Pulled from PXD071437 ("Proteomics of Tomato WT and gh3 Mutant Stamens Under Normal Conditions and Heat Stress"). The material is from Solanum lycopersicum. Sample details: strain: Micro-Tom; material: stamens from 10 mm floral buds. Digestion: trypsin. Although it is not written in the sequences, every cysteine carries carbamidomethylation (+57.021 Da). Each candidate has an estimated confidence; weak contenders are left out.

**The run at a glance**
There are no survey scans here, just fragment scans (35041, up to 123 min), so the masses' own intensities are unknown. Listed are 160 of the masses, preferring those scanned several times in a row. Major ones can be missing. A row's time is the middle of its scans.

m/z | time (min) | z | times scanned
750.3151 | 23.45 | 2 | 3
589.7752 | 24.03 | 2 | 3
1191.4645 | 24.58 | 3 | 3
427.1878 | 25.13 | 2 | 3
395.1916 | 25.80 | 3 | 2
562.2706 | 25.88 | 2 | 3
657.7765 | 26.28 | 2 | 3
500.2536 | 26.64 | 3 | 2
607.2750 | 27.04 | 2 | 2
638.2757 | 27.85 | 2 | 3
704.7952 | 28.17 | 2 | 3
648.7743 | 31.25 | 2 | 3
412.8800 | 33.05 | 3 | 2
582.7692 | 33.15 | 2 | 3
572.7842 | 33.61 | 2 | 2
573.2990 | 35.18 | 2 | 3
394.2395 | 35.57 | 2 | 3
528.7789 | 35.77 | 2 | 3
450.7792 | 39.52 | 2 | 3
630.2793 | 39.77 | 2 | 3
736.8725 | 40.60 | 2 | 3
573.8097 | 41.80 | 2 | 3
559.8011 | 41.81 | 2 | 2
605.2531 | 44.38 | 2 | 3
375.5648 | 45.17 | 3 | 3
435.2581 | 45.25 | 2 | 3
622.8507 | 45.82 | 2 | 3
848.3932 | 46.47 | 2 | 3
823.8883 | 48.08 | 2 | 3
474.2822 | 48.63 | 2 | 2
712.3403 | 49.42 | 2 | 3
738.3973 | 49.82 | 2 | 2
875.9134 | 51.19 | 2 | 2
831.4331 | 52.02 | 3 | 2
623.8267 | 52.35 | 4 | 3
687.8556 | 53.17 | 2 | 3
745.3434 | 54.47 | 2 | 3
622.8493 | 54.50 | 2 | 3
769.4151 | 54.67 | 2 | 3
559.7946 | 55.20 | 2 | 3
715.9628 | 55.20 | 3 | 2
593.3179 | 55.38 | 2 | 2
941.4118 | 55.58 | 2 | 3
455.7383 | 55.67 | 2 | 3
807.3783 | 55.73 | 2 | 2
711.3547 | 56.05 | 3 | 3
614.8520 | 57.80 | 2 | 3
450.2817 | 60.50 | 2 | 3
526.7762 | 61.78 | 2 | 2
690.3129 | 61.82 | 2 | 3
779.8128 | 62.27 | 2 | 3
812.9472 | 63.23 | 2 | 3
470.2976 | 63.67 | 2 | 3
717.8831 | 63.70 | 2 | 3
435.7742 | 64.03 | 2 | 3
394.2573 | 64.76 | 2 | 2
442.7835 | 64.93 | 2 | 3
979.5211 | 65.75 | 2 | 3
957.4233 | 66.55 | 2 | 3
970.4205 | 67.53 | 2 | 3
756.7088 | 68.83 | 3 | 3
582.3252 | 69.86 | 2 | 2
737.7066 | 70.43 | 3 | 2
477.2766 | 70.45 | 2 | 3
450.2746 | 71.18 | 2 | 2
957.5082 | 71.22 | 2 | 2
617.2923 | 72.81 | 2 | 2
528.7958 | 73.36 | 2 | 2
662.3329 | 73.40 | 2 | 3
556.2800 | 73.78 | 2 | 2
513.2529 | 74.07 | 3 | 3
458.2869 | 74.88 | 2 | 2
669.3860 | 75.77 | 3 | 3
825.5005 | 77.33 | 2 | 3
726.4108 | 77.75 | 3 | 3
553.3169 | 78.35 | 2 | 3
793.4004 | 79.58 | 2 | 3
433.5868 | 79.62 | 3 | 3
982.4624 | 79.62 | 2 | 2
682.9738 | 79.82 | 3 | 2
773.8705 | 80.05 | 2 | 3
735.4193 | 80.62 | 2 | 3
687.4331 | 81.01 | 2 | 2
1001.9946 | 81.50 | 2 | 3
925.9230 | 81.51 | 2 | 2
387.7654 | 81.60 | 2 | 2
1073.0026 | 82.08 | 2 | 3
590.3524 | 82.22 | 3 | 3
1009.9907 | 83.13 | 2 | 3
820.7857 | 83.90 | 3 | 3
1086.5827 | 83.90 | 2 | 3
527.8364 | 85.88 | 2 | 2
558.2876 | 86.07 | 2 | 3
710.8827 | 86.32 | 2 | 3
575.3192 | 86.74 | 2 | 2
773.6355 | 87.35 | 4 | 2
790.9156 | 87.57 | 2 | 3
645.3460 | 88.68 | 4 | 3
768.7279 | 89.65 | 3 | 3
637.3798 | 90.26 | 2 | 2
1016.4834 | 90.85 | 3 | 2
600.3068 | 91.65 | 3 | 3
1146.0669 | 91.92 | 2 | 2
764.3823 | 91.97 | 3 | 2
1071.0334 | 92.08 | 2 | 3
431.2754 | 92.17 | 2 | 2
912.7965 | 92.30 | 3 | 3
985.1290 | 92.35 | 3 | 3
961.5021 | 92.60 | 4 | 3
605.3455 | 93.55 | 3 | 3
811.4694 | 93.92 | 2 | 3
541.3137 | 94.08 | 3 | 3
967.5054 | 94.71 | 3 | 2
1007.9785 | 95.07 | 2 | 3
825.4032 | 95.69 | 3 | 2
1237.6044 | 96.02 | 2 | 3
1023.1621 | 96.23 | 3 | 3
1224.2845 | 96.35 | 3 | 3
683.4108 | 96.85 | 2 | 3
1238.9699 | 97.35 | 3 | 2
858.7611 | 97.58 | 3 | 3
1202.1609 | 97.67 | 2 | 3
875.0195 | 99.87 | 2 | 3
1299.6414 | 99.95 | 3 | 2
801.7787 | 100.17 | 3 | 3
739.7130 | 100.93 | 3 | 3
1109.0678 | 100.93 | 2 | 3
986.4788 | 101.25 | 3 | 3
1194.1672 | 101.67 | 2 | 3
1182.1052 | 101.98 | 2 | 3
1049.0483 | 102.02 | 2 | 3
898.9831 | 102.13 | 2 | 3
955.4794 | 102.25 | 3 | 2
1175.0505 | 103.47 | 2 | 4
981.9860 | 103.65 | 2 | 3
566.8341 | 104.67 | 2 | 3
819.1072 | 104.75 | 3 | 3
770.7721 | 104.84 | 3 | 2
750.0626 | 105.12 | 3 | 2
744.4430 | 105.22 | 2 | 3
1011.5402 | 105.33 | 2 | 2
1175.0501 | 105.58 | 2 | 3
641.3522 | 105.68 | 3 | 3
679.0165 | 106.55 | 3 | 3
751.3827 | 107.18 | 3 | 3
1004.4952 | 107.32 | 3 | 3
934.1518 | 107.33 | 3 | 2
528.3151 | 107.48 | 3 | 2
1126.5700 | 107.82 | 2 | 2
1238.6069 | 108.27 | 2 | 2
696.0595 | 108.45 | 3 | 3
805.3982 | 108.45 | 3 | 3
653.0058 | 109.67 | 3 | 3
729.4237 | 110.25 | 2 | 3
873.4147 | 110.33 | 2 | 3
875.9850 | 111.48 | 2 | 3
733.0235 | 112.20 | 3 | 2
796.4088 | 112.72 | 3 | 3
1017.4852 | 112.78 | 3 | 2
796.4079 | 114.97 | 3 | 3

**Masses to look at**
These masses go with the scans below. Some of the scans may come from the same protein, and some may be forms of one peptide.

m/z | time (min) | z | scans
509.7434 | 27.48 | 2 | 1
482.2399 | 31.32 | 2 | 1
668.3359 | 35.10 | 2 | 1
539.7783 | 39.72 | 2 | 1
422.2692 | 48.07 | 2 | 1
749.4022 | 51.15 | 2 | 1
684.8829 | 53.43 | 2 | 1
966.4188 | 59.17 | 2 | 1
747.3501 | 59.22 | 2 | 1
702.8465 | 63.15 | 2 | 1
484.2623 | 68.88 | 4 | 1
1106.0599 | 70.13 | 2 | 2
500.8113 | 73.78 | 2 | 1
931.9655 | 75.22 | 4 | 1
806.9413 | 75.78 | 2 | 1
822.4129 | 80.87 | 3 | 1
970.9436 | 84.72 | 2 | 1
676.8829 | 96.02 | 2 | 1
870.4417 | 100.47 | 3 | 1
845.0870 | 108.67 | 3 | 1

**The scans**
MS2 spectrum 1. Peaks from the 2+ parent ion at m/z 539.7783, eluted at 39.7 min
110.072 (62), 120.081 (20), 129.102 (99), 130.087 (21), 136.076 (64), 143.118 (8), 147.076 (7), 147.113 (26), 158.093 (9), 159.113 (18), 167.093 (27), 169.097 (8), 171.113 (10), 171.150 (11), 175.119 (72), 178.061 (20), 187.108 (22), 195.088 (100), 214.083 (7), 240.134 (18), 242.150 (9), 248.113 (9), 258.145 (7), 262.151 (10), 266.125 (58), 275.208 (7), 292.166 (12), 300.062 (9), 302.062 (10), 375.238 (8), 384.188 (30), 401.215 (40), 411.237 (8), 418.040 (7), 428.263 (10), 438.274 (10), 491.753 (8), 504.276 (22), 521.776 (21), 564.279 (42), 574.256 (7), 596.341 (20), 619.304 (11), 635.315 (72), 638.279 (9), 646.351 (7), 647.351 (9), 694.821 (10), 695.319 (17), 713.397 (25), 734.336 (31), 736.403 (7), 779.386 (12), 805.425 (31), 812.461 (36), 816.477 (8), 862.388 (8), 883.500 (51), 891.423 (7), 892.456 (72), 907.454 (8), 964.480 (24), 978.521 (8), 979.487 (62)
Top candidate: VSSGLAYPER, 99%
From: ACB domain-containing protein (LOC101247861, A0A3Q7F802)
Assigned peaks: 136.076 [immonium Y], 158.093 [y1-NH3], 159.113 [a2], 169.097 [b2-H2O], 175.119 [y1], 187.108 [b2], 240.134 [int. SGL-H2O], 242.150 [int. GLA], 258.145 [int. SGL], 384.188 [y3-NH3], 401.215 [y3], 564.279 [y4], 635.315 [y5], 805.425 [y7], 892.456 [y8], 979.487 [y9]

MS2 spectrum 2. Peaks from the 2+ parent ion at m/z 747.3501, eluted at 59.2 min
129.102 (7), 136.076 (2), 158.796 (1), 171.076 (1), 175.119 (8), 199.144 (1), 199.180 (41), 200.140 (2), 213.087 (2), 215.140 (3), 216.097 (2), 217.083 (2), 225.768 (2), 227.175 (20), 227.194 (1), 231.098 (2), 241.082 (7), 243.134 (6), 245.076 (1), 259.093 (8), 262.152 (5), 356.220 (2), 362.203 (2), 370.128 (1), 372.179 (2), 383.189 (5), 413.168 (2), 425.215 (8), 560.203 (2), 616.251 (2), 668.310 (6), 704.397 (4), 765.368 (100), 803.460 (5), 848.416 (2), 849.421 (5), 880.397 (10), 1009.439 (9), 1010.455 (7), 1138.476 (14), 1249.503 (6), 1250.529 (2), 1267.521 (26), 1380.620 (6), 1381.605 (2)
Top candidate: ILEEEDPGWYSR, 99%
From: ACB domain-containing protein (LOC101247861, A0A3Q7F802)
Assigned peaks: 136.076 [immonium Y], 175.119 [y1], 199.180 [a2], 213.087 [int. DP], 215.140 [int. LE-CO], 217.083 [int. ED-CO], 227.175 [b2], 231.098 [int. EE-CO], 241.082 [int. EE-H2O], 243.134 [int. LE], 245.076 [int. ED], 259.093 [int. EE], 262.152 [y2], 356.220 [b3], 372.179 [int. LEE], 383.189 [y6^2], 425.215 [y3], 668.310 [y5], 765.368 [y6], 880.397 [y7], 1009.439 [y8], 1138.476 [y9], 1249.503 [y10-H2O], 1267.521 [y10], 1380.620 [y11]

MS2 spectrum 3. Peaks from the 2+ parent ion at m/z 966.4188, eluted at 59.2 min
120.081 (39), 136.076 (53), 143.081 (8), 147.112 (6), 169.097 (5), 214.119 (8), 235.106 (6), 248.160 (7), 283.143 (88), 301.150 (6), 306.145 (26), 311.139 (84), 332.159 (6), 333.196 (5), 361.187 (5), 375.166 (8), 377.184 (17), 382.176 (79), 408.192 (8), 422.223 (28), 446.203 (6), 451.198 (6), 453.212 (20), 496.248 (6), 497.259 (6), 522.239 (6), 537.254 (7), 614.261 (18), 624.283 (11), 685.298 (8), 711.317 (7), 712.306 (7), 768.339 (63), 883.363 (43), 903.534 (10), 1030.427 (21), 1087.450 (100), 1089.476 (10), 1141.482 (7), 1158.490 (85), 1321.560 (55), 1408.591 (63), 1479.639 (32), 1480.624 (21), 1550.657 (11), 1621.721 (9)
Top candidate: FYAAASYAGFDGSSDSSTK, 99%
From: ACB domain-containing protein (LOC101247861, A0A3Q7F802)
Assigned peaks: 120.081 [immonium F], 136.076 [immonium Y], 143.081 [int. AA], 147.112 [y1], 214.119 [int. AAA], 235.106 [int. YA], 248.160 [y2], 283.143 [a2], 301.150 [int. AAAS], 306.145 [int. YAA], 311.139 [b2], 377.184 [int. YAAA], 382.176 [b3], 422.223 [y4], 453.212 [b4], 537.254 [y5], 624.283 [y6], 711.317 [y7], 768.339 [y8], 883.363 [y9], 1030.427 [y10], 1087.450 [y11], 1141.482 [y12-NH3], 1158.490 [y12], 1321.560 [y13], 1408.591 [y14], 1479.639 [y15], 1550.657 [y16], 1621.721 [y17]

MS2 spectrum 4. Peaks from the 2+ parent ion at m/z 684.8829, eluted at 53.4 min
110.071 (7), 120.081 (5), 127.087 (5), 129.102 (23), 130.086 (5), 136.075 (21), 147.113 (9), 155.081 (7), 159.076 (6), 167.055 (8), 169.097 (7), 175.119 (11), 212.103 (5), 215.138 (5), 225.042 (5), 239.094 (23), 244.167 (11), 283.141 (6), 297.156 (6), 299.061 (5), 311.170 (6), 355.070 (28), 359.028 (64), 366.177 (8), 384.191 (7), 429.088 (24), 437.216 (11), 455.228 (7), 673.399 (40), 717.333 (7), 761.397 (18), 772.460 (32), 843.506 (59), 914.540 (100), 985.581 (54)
Top candidate: TGGPAAAAVGTQLVR, 99%
From: Urease accessory protein UreH-like transmembrane domain-containing protein (LOC101267456, A0A3Q7EUH3)
Assigned peaks: 127.087 [int. GP-CO], 155.081 [int. GP], 159.076 [b2], 169.097 [int. PA], 175.119 [y1], 212.103 [int. GGP], 283.141 [int. GGPA], 297.156 [int. GPAA], 311.170 [int. PAAA], 366.177 [b5-H2O], 384.191 [b5], 437.216 [b6-H2O], 455.228 [b6], 673.399 [y6], 772.460 [y7], 843.506 [y8], 914.540 [y9], 985.581 [y10]

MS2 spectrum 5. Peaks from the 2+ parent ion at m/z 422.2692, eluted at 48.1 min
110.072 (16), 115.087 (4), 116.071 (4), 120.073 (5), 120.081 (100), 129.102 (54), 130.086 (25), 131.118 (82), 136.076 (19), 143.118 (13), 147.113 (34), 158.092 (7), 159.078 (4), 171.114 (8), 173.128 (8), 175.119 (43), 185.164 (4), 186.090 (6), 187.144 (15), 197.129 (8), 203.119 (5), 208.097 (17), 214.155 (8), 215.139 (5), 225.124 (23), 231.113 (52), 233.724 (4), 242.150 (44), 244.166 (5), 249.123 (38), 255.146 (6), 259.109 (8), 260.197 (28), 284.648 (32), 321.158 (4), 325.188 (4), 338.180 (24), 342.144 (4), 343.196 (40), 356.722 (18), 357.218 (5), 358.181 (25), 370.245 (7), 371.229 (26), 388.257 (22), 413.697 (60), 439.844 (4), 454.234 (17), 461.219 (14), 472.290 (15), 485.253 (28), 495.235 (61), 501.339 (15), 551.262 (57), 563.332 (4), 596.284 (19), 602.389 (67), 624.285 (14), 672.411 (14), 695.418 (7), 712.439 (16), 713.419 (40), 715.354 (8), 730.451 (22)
Top candidate: LQTLQLK, 99%
From: ACB domain-containing protein (LOC101247861, A0A3Q7F802)
Assigned peaks: 129.102 [y1-H2O], 130.086 [y1-NH3], 147.113 [y1], 214.155 [a2], 225.124 [b2-NH3], 242.150 [b2], 260.197 [y2], 325.188 [b3-H2O], 343.196 [b3], 356.722 [y6-H2O^2], 357.218 [y6-NH3^2], 370.245 [y3-H2O], 371.229 [y3-NH3], 388.257 [y3], 501.339 [y4], 602.389 [y5], 712.439 [y6-H2O], 713.419 [y6-NH3], 730.451 [y6]

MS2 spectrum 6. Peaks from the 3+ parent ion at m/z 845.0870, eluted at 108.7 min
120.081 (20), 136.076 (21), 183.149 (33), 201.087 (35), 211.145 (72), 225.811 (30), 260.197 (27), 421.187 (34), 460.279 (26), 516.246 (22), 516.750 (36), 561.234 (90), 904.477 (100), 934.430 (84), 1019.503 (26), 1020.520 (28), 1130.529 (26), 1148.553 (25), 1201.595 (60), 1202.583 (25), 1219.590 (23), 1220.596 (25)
Top candidate: no confident match

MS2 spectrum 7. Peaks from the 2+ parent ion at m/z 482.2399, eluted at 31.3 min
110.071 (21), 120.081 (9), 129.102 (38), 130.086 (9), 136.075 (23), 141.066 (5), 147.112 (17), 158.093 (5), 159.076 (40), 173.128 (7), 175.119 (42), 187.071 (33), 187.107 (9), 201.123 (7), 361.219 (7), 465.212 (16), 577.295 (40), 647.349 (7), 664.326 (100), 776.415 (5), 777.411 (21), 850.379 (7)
Top candidate: DALSSESVR, 99%
From: TOG domain-containing protein (LOC101253115, A0A3Q7HXU3)
Assigned peaks: 158.093 [y1-NH3], 159.076 [a2], 173.128 [int. LS-CO], 175.119 [y1], 187.071 [b2], 187.107 [int. SV], 201.123 [int. LS], 361.219 [y3], 577.295 [y5], 664.326 [y6], 777.411 [y7]

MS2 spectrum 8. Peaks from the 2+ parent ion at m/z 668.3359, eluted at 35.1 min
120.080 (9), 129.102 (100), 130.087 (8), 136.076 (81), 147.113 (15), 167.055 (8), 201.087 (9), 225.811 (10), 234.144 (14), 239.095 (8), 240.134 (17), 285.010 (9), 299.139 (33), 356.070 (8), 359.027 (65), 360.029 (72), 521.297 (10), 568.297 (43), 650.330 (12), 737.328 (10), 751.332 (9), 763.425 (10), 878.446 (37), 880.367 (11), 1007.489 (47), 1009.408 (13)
Top candidate: AEKEDLESSLSK, 99%
From: ACB domain-containing protein (LOC101247861, A0A3Q7F802)
Assigned peaks: 129.102 [y1-H2O], 130.087 [y1-NH3], 147.113 [y1], 201.087 [b2], 234.144 [y2], 521.297 [y5], 568.297 [y10^2], 650.330 [y6], 763.425 [y7], 878.446 [y8], 1007.489 [y9]

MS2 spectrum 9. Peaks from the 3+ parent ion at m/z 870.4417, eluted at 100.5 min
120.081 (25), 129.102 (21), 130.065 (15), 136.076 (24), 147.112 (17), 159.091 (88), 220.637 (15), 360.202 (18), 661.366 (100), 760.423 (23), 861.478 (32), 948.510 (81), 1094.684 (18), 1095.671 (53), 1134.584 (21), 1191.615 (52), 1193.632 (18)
Top candidate: SGVSETVVLNMSTLGWSTVTTVQGR, 90%
From: ACB domain-containing protein (LOC101247861, A0A3Q7F802)
Assigned peaks: 159.091 [immonium W], 360.202 [y3], 661.366 [y6], 760.423 [y7], 861.478 [y8], 948.510 [y9], 1134.584 [y10], 1191.615 [y11]

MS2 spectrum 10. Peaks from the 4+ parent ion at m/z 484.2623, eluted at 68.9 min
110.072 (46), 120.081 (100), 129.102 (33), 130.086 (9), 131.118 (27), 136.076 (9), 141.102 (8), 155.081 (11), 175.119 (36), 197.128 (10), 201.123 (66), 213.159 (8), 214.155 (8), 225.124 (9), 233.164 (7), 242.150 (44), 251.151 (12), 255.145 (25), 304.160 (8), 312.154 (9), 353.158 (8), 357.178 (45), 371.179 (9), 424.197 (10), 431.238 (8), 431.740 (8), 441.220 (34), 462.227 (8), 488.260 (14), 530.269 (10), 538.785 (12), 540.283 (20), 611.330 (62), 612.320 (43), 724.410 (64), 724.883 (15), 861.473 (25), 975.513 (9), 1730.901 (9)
Top candidate: LQDIQLFTNHLAVHER, 99%
From: Peptidase S9A N-terminal domain-containing protein (A0A3Q7EZV5)
Assigned peaks: 110.072 [immonium H], 120.081 [immonium F], 175.119 [y1], 214.155 [a2], 225.124 [b2-NH3], 242.150 [b2], 251.151 [int. HL], 304.160 [y2], 353.158 [int. TNH], 357.178 [b3], 424.197 [y3-NH3], 431.238 [y7^2], 431.740 [y7^2+i], 441.220 [y3], 488.260 [y8^2], 530.269 [y9-NH3^2], 538.785 [y9^2], 540.283 [y4], 611.330 [y5], 612.320 [y10^2], 724.410 [y6], 861.473 [y7], 975.513 [y8]

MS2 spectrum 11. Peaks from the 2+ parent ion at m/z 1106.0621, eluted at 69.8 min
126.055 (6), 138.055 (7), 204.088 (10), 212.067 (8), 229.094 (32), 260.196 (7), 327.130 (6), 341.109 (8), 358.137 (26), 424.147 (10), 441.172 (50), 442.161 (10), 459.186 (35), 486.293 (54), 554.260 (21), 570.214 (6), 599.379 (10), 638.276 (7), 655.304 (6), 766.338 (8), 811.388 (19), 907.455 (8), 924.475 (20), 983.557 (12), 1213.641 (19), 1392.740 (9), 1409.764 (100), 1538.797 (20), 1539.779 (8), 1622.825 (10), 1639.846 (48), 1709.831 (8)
Top candidate: NNETITEPVTENGNVLPEIK, 99%
From: ACB domain-containing protein (LOC101247861, A0A3Q7F802)
Assigned peaks: 212.067 [b2-NH3], 229.094 [b2], 260.196 [y2], 341.109 [b3-NH3], 358.137 [b3], 441.172 [b4-H2O], 442.161 [b4-NH3], 459.186 [b4], 486.293 [y4], 554.260 [b5-H2O], 599.379 [y5], 655.304 [b6-H2O], 983.557 [y9], 1213.641 [y11], 1392.740 [y13-NH3], 1409.764 [y13], 1538.797 [y14], 1622.825 [y15-NH3], 1639.846 [y15]

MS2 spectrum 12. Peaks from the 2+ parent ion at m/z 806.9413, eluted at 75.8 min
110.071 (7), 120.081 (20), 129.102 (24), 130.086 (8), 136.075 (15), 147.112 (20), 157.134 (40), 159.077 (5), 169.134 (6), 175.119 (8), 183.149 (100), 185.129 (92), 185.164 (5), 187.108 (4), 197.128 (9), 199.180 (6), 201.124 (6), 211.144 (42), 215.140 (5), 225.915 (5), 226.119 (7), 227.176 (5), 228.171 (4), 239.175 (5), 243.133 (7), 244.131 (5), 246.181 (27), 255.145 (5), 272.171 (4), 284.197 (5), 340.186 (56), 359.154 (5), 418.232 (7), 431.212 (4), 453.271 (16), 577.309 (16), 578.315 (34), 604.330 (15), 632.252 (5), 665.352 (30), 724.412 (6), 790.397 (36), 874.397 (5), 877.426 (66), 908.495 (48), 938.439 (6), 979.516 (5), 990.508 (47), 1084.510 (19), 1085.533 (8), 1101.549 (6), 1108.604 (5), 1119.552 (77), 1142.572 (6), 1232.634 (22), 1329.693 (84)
Top candidate: ALVPIEISGESVGDVK, 99%
From: Cytokinin riboside 5'-monophosphate phosphoribohydrolase (LOC101252798, A0A3Q7IJ83)
Assigned peaks: 129.102 [y1-H2O], 130.086 [y1-NH3], 147.112 [y1], 157.134 [a2], 169.134 [int. VP-CO], 183.149 [int. PI-CO], 185.129 [b2], 187.108 [int. SV], 197.128 [int. VP], 201.124 [int. IS], 211.144 [int. PI], 215.140 [int. IE-CO], 226.119 [int. SVG-H2O], 228.171 [y2-H2O], 243.133 [int. IE], 244.131 [int. SVG], 246.181 [y2], 284.197 [b3], 340.186 [int. PIE], 359.154 [int. SVGD], 418.232 [y4], 453.271 [int. PIEI], 604.330 [y6], 665.352 [y13^2], 790.397 [y8], 877.426 [y9], 990.508 [y10], 1101.549 [y11-H2O], 1119.552 [y11], 1232.634 [y12], 1329.693 [y13]

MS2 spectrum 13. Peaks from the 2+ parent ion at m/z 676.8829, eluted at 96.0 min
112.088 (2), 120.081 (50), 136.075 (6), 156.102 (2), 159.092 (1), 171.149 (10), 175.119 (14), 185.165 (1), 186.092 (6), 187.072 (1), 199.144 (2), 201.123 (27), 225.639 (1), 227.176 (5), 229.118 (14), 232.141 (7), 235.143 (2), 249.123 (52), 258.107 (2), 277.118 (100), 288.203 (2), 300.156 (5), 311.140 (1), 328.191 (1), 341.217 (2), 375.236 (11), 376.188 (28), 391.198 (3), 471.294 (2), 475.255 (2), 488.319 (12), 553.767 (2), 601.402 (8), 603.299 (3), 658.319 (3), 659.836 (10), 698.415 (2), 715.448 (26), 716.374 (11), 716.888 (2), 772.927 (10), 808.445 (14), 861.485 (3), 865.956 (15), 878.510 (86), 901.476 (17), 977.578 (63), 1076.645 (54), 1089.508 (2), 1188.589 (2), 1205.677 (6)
Top candidate: FEVVYNLLSIR, 99%
From: NADH dehydrogenase [ubiquinone] iron-sulfur protein 3 (nad9, A0A290WKX8)
Assigned peaks: 112.088 [immonium R-NH3], 120.081 [immonium F], 136.075 [immonium Y], 171.149 [int. VV-CO], 175.119 [y1], 199.144 [int. VV], 201.123 [int. LS], 227.176 [int. LL], 229.118 [int. EV], 249.123 [a2], 277.118 [b2], 288.203 [y2], 341.217 [int. NLL], 375.236 [y3], 376.188 [b3], 391.198 [int. YNL], 471.294 [y4-NH3], 475.255 [b4], 488.319 [y4], 601.402 [y5], 698.415 [y6-NH3], 715.448 [y6], 861.485 [y7-NH3], 878.510 [y7], 977.578 [y8], 1076.645 [y9]

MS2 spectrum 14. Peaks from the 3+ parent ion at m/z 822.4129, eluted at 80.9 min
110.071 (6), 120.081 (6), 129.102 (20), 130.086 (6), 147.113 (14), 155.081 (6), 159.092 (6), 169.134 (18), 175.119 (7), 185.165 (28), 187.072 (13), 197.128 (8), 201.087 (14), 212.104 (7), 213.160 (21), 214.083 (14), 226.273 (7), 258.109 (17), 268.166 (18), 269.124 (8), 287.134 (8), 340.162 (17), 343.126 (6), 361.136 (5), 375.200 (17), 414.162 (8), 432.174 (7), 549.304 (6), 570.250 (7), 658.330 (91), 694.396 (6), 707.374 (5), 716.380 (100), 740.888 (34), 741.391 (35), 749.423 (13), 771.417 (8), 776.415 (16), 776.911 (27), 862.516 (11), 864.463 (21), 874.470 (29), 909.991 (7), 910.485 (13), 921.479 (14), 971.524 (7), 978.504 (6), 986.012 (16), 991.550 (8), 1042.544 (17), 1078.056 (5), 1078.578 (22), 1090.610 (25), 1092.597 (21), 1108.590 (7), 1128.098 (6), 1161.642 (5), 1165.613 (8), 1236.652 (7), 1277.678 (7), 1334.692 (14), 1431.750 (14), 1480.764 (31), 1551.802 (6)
Top candidate: SSGEASQAPVAPFAGHSLIPWGGNK, 99%
From: ACB domain-containing protein (LOC101247861, A0A3Q7F802)
Assigned peaks: 110.071 [immonium H], 120.081 [immonium F], 129.102 [y1-H2O], 130.086 [y1-NH3], 147.113 [y1], 159.092 [immonium W], 214.083 [b3-H2O], 258.109 [int. GEA], 268.166 [int. APV], 269.124 [int. ASQ-H2O], 287.134 [int. ASQ], 343.126 [b4-H2O], 361.136 [b4], 375.200 [y4], 414.162 [b5-H2O], 432.174 [b5], 658.330 [y6], 740.888 [y14^2], 741.391 [y14^2+i], 771.417 [y7], 776.415 [y15^2], 776.911 [y15^2+i], 874.470 [y17^2], 909.991 [y18^2], 910.485 [y18^2+i], 971.524 [y9], 1108.590 [y10], 1165.613 [y11], 1236.652 [y12], 1480.764 [y14], 1551.802 [y15]

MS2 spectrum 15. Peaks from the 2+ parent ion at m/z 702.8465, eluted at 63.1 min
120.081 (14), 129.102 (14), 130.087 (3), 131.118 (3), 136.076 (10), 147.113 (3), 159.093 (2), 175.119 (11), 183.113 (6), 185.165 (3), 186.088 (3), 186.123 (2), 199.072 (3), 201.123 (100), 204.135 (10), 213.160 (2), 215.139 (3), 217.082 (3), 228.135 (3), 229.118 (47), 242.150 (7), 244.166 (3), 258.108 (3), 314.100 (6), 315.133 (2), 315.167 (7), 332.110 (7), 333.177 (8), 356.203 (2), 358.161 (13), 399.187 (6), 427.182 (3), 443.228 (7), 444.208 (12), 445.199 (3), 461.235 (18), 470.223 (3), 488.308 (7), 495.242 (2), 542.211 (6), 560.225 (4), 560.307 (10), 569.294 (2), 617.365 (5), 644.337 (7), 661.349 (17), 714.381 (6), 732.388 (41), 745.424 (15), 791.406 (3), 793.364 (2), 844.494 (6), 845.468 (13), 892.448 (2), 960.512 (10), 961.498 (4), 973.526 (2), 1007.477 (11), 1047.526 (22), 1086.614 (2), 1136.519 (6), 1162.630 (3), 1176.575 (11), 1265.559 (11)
Top candidate: DLESDIATVQEGK, 99%
From: ACB domain-containing protein (LOC101247861, A0A3Q7F802)
Assigned peaks: 129.102 [y1-H2O], 130.087 [y1-NH3], 147.113 [y1], 186.123 [y2-H2O], 199.072 [int. ES-H2O], 201.123 [a2], 204.135 [y2], 217.082 [int. ES], 228.135 [int. VQ], 229.118 [b2], 258.108 [int. QE], 314.100 [int. ESD-H2O], 315.167 [y3-H2O], 332.110 [int. ESD], 333.177 [y3], 358.161 [b3], 427.182 [b4-H2O], 443.228 [y4-H2O], 444.208 [y4-NH3], 461.235 [y4], 542.211 [b5-H2O], 560.225 [b5], 560.307 [y5], 661.349 [y6], 714.381 [y7-H2O], 732.388 [y7], 845.468 [y8], 1047.526 [y10], 1176.575 [y11]
Further peaks fit a co-eluting peptide: TRPSTTFTDEEVQELTVR, 3+, precursor 703.69. Ions: 175.119 [y1], 617.365 [y5], 644.337 [b6], 745.424 [y6], 791.406 [b7], 844.494 [y7], 892.448 [b8], 973.526 [y8], 1007.477 [b9], 1136.519 [b10], 1265.559 [b11]

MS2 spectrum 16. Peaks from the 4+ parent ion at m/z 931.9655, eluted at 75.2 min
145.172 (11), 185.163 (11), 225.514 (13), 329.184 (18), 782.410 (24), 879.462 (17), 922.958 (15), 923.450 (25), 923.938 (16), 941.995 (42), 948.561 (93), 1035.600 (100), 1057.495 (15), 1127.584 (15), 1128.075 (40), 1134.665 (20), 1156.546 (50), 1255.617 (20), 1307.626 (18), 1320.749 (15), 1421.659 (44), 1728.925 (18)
Top candidate: GSLSEPQDKDVVSEGSGAVGVYDQWVSPPISGPRPK, 90%
From: ACB domain-containing protein (LOC101247861, A0A3Q7F802)
Assigned peaks: 782.410 [y14^2], 941.995 [y17^2], 948.561 [y9], 1035.600 [y10], 1057.495 [b10], 1127.584 [y22^2], 1134.665 [y11], 1156.546 [b11], 1255.617 [b12], 1320.749 [y12]

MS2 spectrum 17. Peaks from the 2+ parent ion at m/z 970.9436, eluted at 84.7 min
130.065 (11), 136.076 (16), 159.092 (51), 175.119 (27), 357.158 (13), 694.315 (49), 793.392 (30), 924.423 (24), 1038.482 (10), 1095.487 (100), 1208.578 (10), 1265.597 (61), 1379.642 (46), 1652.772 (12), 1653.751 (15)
Top candidate: WTSWNGLGNMVSTEAMR isolated at M+1, 99%
From: ACB domain-containing protein (LOC101247861, A0A3Q7F802)
Assigned peaks: 159.092 [immonium W], 175.119 [y1], 357.158 [b3-H2O], 694.315 [y6], 793.392 [y7], 924.423 [y8], 1038.482 [y9], 1095.487 [y10], 1208.578 [y11], 1265.597 [y12], 1379.642 [y13], 1652.772 [y15]

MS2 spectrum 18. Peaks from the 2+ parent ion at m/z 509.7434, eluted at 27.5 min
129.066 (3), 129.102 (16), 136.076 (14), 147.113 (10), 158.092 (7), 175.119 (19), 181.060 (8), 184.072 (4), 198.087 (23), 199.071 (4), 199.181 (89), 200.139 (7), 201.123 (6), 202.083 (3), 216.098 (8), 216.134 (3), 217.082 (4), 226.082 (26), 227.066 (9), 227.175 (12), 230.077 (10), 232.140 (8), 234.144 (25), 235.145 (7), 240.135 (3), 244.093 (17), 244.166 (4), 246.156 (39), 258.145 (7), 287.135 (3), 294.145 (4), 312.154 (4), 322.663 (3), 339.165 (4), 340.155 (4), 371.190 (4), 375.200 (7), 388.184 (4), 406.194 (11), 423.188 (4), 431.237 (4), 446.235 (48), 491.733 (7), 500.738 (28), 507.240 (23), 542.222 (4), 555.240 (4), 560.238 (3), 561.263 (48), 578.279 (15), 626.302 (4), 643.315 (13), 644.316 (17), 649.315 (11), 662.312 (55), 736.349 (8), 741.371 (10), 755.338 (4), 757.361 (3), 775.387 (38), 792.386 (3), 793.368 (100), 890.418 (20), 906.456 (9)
Top candidate: QDLTDAEAR, 99%
From: ACB domain-containing protein (LOC101247861, A0A3Q7F802)
Assigned peaks: 158.092 [y1-NH3], 175.119 [y1], 199.071 [int. TD-H2O], 216.098 [a2], 217.082 [int. TD], 226.082 [b2-H2O], 227.066 [b2-NH3], 244.093 [b2], 246.156 [y2], 339.165 [b3-H2O], 375.200 [y3], 446.235 [y4], 500.738 [precursor-H2O^2], 555.240 [b5-H2O], 561.263 [y5], 662.312 [y6], 775.387 [y7], 890.418 [y8]
Further peaks fit a co-eluting peptide: LIGSAATGDSK, 2+, precursor 510.27. Ions: 147.113 [y1], 227.175 [b2], 234.144 [y2], 406.194 [y4], 507.240 [y5], 578.279 [y6], 649.315 [y7], 736.349 [y8], 793.368 [y9], 906.456 [y10]

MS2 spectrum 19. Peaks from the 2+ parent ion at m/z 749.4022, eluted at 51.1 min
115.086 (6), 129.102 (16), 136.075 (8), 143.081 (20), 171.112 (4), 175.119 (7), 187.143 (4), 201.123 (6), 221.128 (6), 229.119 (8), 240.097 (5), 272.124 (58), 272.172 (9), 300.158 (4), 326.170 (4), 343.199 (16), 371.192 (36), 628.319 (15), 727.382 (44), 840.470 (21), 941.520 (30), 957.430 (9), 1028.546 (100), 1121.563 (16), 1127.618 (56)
Top candidate: AAEVVSTIVQNNPR, 99%
From: TOG domain-containing protein (LOC101253115, A0A3Q7HXU3)
Assigned peaks: 115.086 [a2], 143.081 [b2], 175.119 [y1], 201.123 [int. EV-CO], 229.119 [int. EV], 272.124 [b3], 272.172 [y2], 300.158 [int. AEV], 343.199 [a4], 371.192 [b4], 628.319 [y5], 727.382 [y6], 840.470 [y7], 941.520 [y8], 1028.546 [y9], 1127.618 [y10]

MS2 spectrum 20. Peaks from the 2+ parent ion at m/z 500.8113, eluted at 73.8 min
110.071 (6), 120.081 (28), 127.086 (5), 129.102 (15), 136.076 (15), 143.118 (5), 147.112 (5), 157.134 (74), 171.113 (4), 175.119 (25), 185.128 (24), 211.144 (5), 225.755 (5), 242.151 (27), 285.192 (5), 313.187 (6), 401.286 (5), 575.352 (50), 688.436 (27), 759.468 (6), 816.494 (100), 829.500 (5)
Top candidate: ALGAISSLIR, 99%
From: TOG domain-containing protein (LOC101253115, A0A3Q7HXU3)
Assigned peaks: 143.118 [int. LG-CO], 157.134 [a2], 171.113 [int. LG], 175.119 [y1], 185.128 [b2], 242.151 [b3], 285.192 [a4], 313.187 [b4], 401.286 [y3], 575.352 [y5], 688.436 [y6], 759.468 [y7], 816.494 [y8]

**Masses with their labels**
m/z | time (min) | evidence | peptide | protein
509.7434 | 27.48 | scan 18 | QDLTDAEAR | ACB domain-containing protein (A0A3Q7F802)
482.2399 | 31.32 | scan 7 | DALSSESVR | TOG domain-containing protein (A0A3Q7HXU3)
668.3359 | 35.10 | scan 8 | AEKEDLESSLSK | ACB domain-containing protein (A0A3Q7F802)
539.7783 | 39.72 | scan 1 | VSSGLAYPER | ACB domain-containing protein (A0A3Q7F802)
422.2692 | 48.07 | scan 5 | LQTLQLK | ACB domain-containing protein (A0A3Q7F802)
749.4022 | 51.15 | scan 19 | AAEVVSTIVQNNPR | TOG domain-containing protein (A0A3Q7HXU3)
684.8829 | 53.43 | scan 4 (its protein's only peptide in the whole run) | TGGPAAAAVGTQLVR | Urease accessory protein UreH-like transmembrane domain-containing protein (A0A3Q7EUH3) (rests on one peptide)
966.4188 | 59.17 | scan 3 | FYAAASYAGFDGSSDSSTK | ACB domain-containing protein (A0A3Q7F802)
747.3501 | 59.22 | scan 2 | ILEEEDPGWYSR | ACB domain-containing protein (A0A3Q7F802)
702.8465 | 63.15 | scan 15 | DLESDIATVQEGK | ACB domain-containing protein (A0A3Q7F802)
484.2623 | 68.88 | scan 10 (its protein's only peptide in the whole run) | LQDIQLFTNHLAVHER | Peptidase S9A N-terminal domain-containing protein (A0A3Q7EZV5) (rests on one peptide)
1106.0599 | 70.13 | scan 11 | NNETITEPVTENGNVLPEIK | ACB domain-containing protein (A0A3Q7F802)
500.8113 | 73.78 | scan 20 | ALGAISSLIR | TOG domain-containing protein (A0A3Q7HXU3)
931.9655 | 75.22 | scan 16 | GSLSEPQDKDVVSEGSGAVGVYDQWVSPPISGPRPK | ACB domain-containing protein (A0A3Q7F802)
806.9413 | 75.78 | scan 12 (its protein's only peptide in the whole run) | ALVPIEISGESVGDVK | Cytokinin riboside 5'-monophosphate phosphoribohydrolase (A0A3Q7IJ83) (rests on one peptide)
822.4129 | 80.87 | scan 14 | SSGEASQAPVAPFAGHSLIPWGGNK | ACB domain-containing protein (A0A3Q7F802)
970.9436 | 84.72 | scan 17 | WTSWNGLGNMVSTEAMR isolated at M+1 | ACB domain-containing protein (A0A3Q7F802)
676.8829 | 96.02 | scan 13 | FEVVYNLLSIR | nad9
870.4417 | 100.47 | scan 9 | SGVSETVVLNMSTLGWSTVTTVQGR | ACB domain-containing protein (A0A3Q7F802)
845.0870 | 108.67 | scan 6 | unknown | -

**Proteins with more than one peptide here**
- Scans 1, 2, 3, 5, 8, 9, 11, 14, 15, 16, 17 and 18: 12 peptides of ACB domain-containing protein (LOC101247861, A0A3Q7F802). These scans cover residues 6-34, 76-92, 97-108, 123-142, 149-184, 230-254, 418-442, 511-523, 554-565 and 568-583 of its 669 residues.
- Scans 7, 19 and 20: 3 peptides of TOG domain-containing protein (LOC101253115, A0A3Q7HXU3). These scans cover residues 120-133, 163-172 and 192-200 of its 397 residues.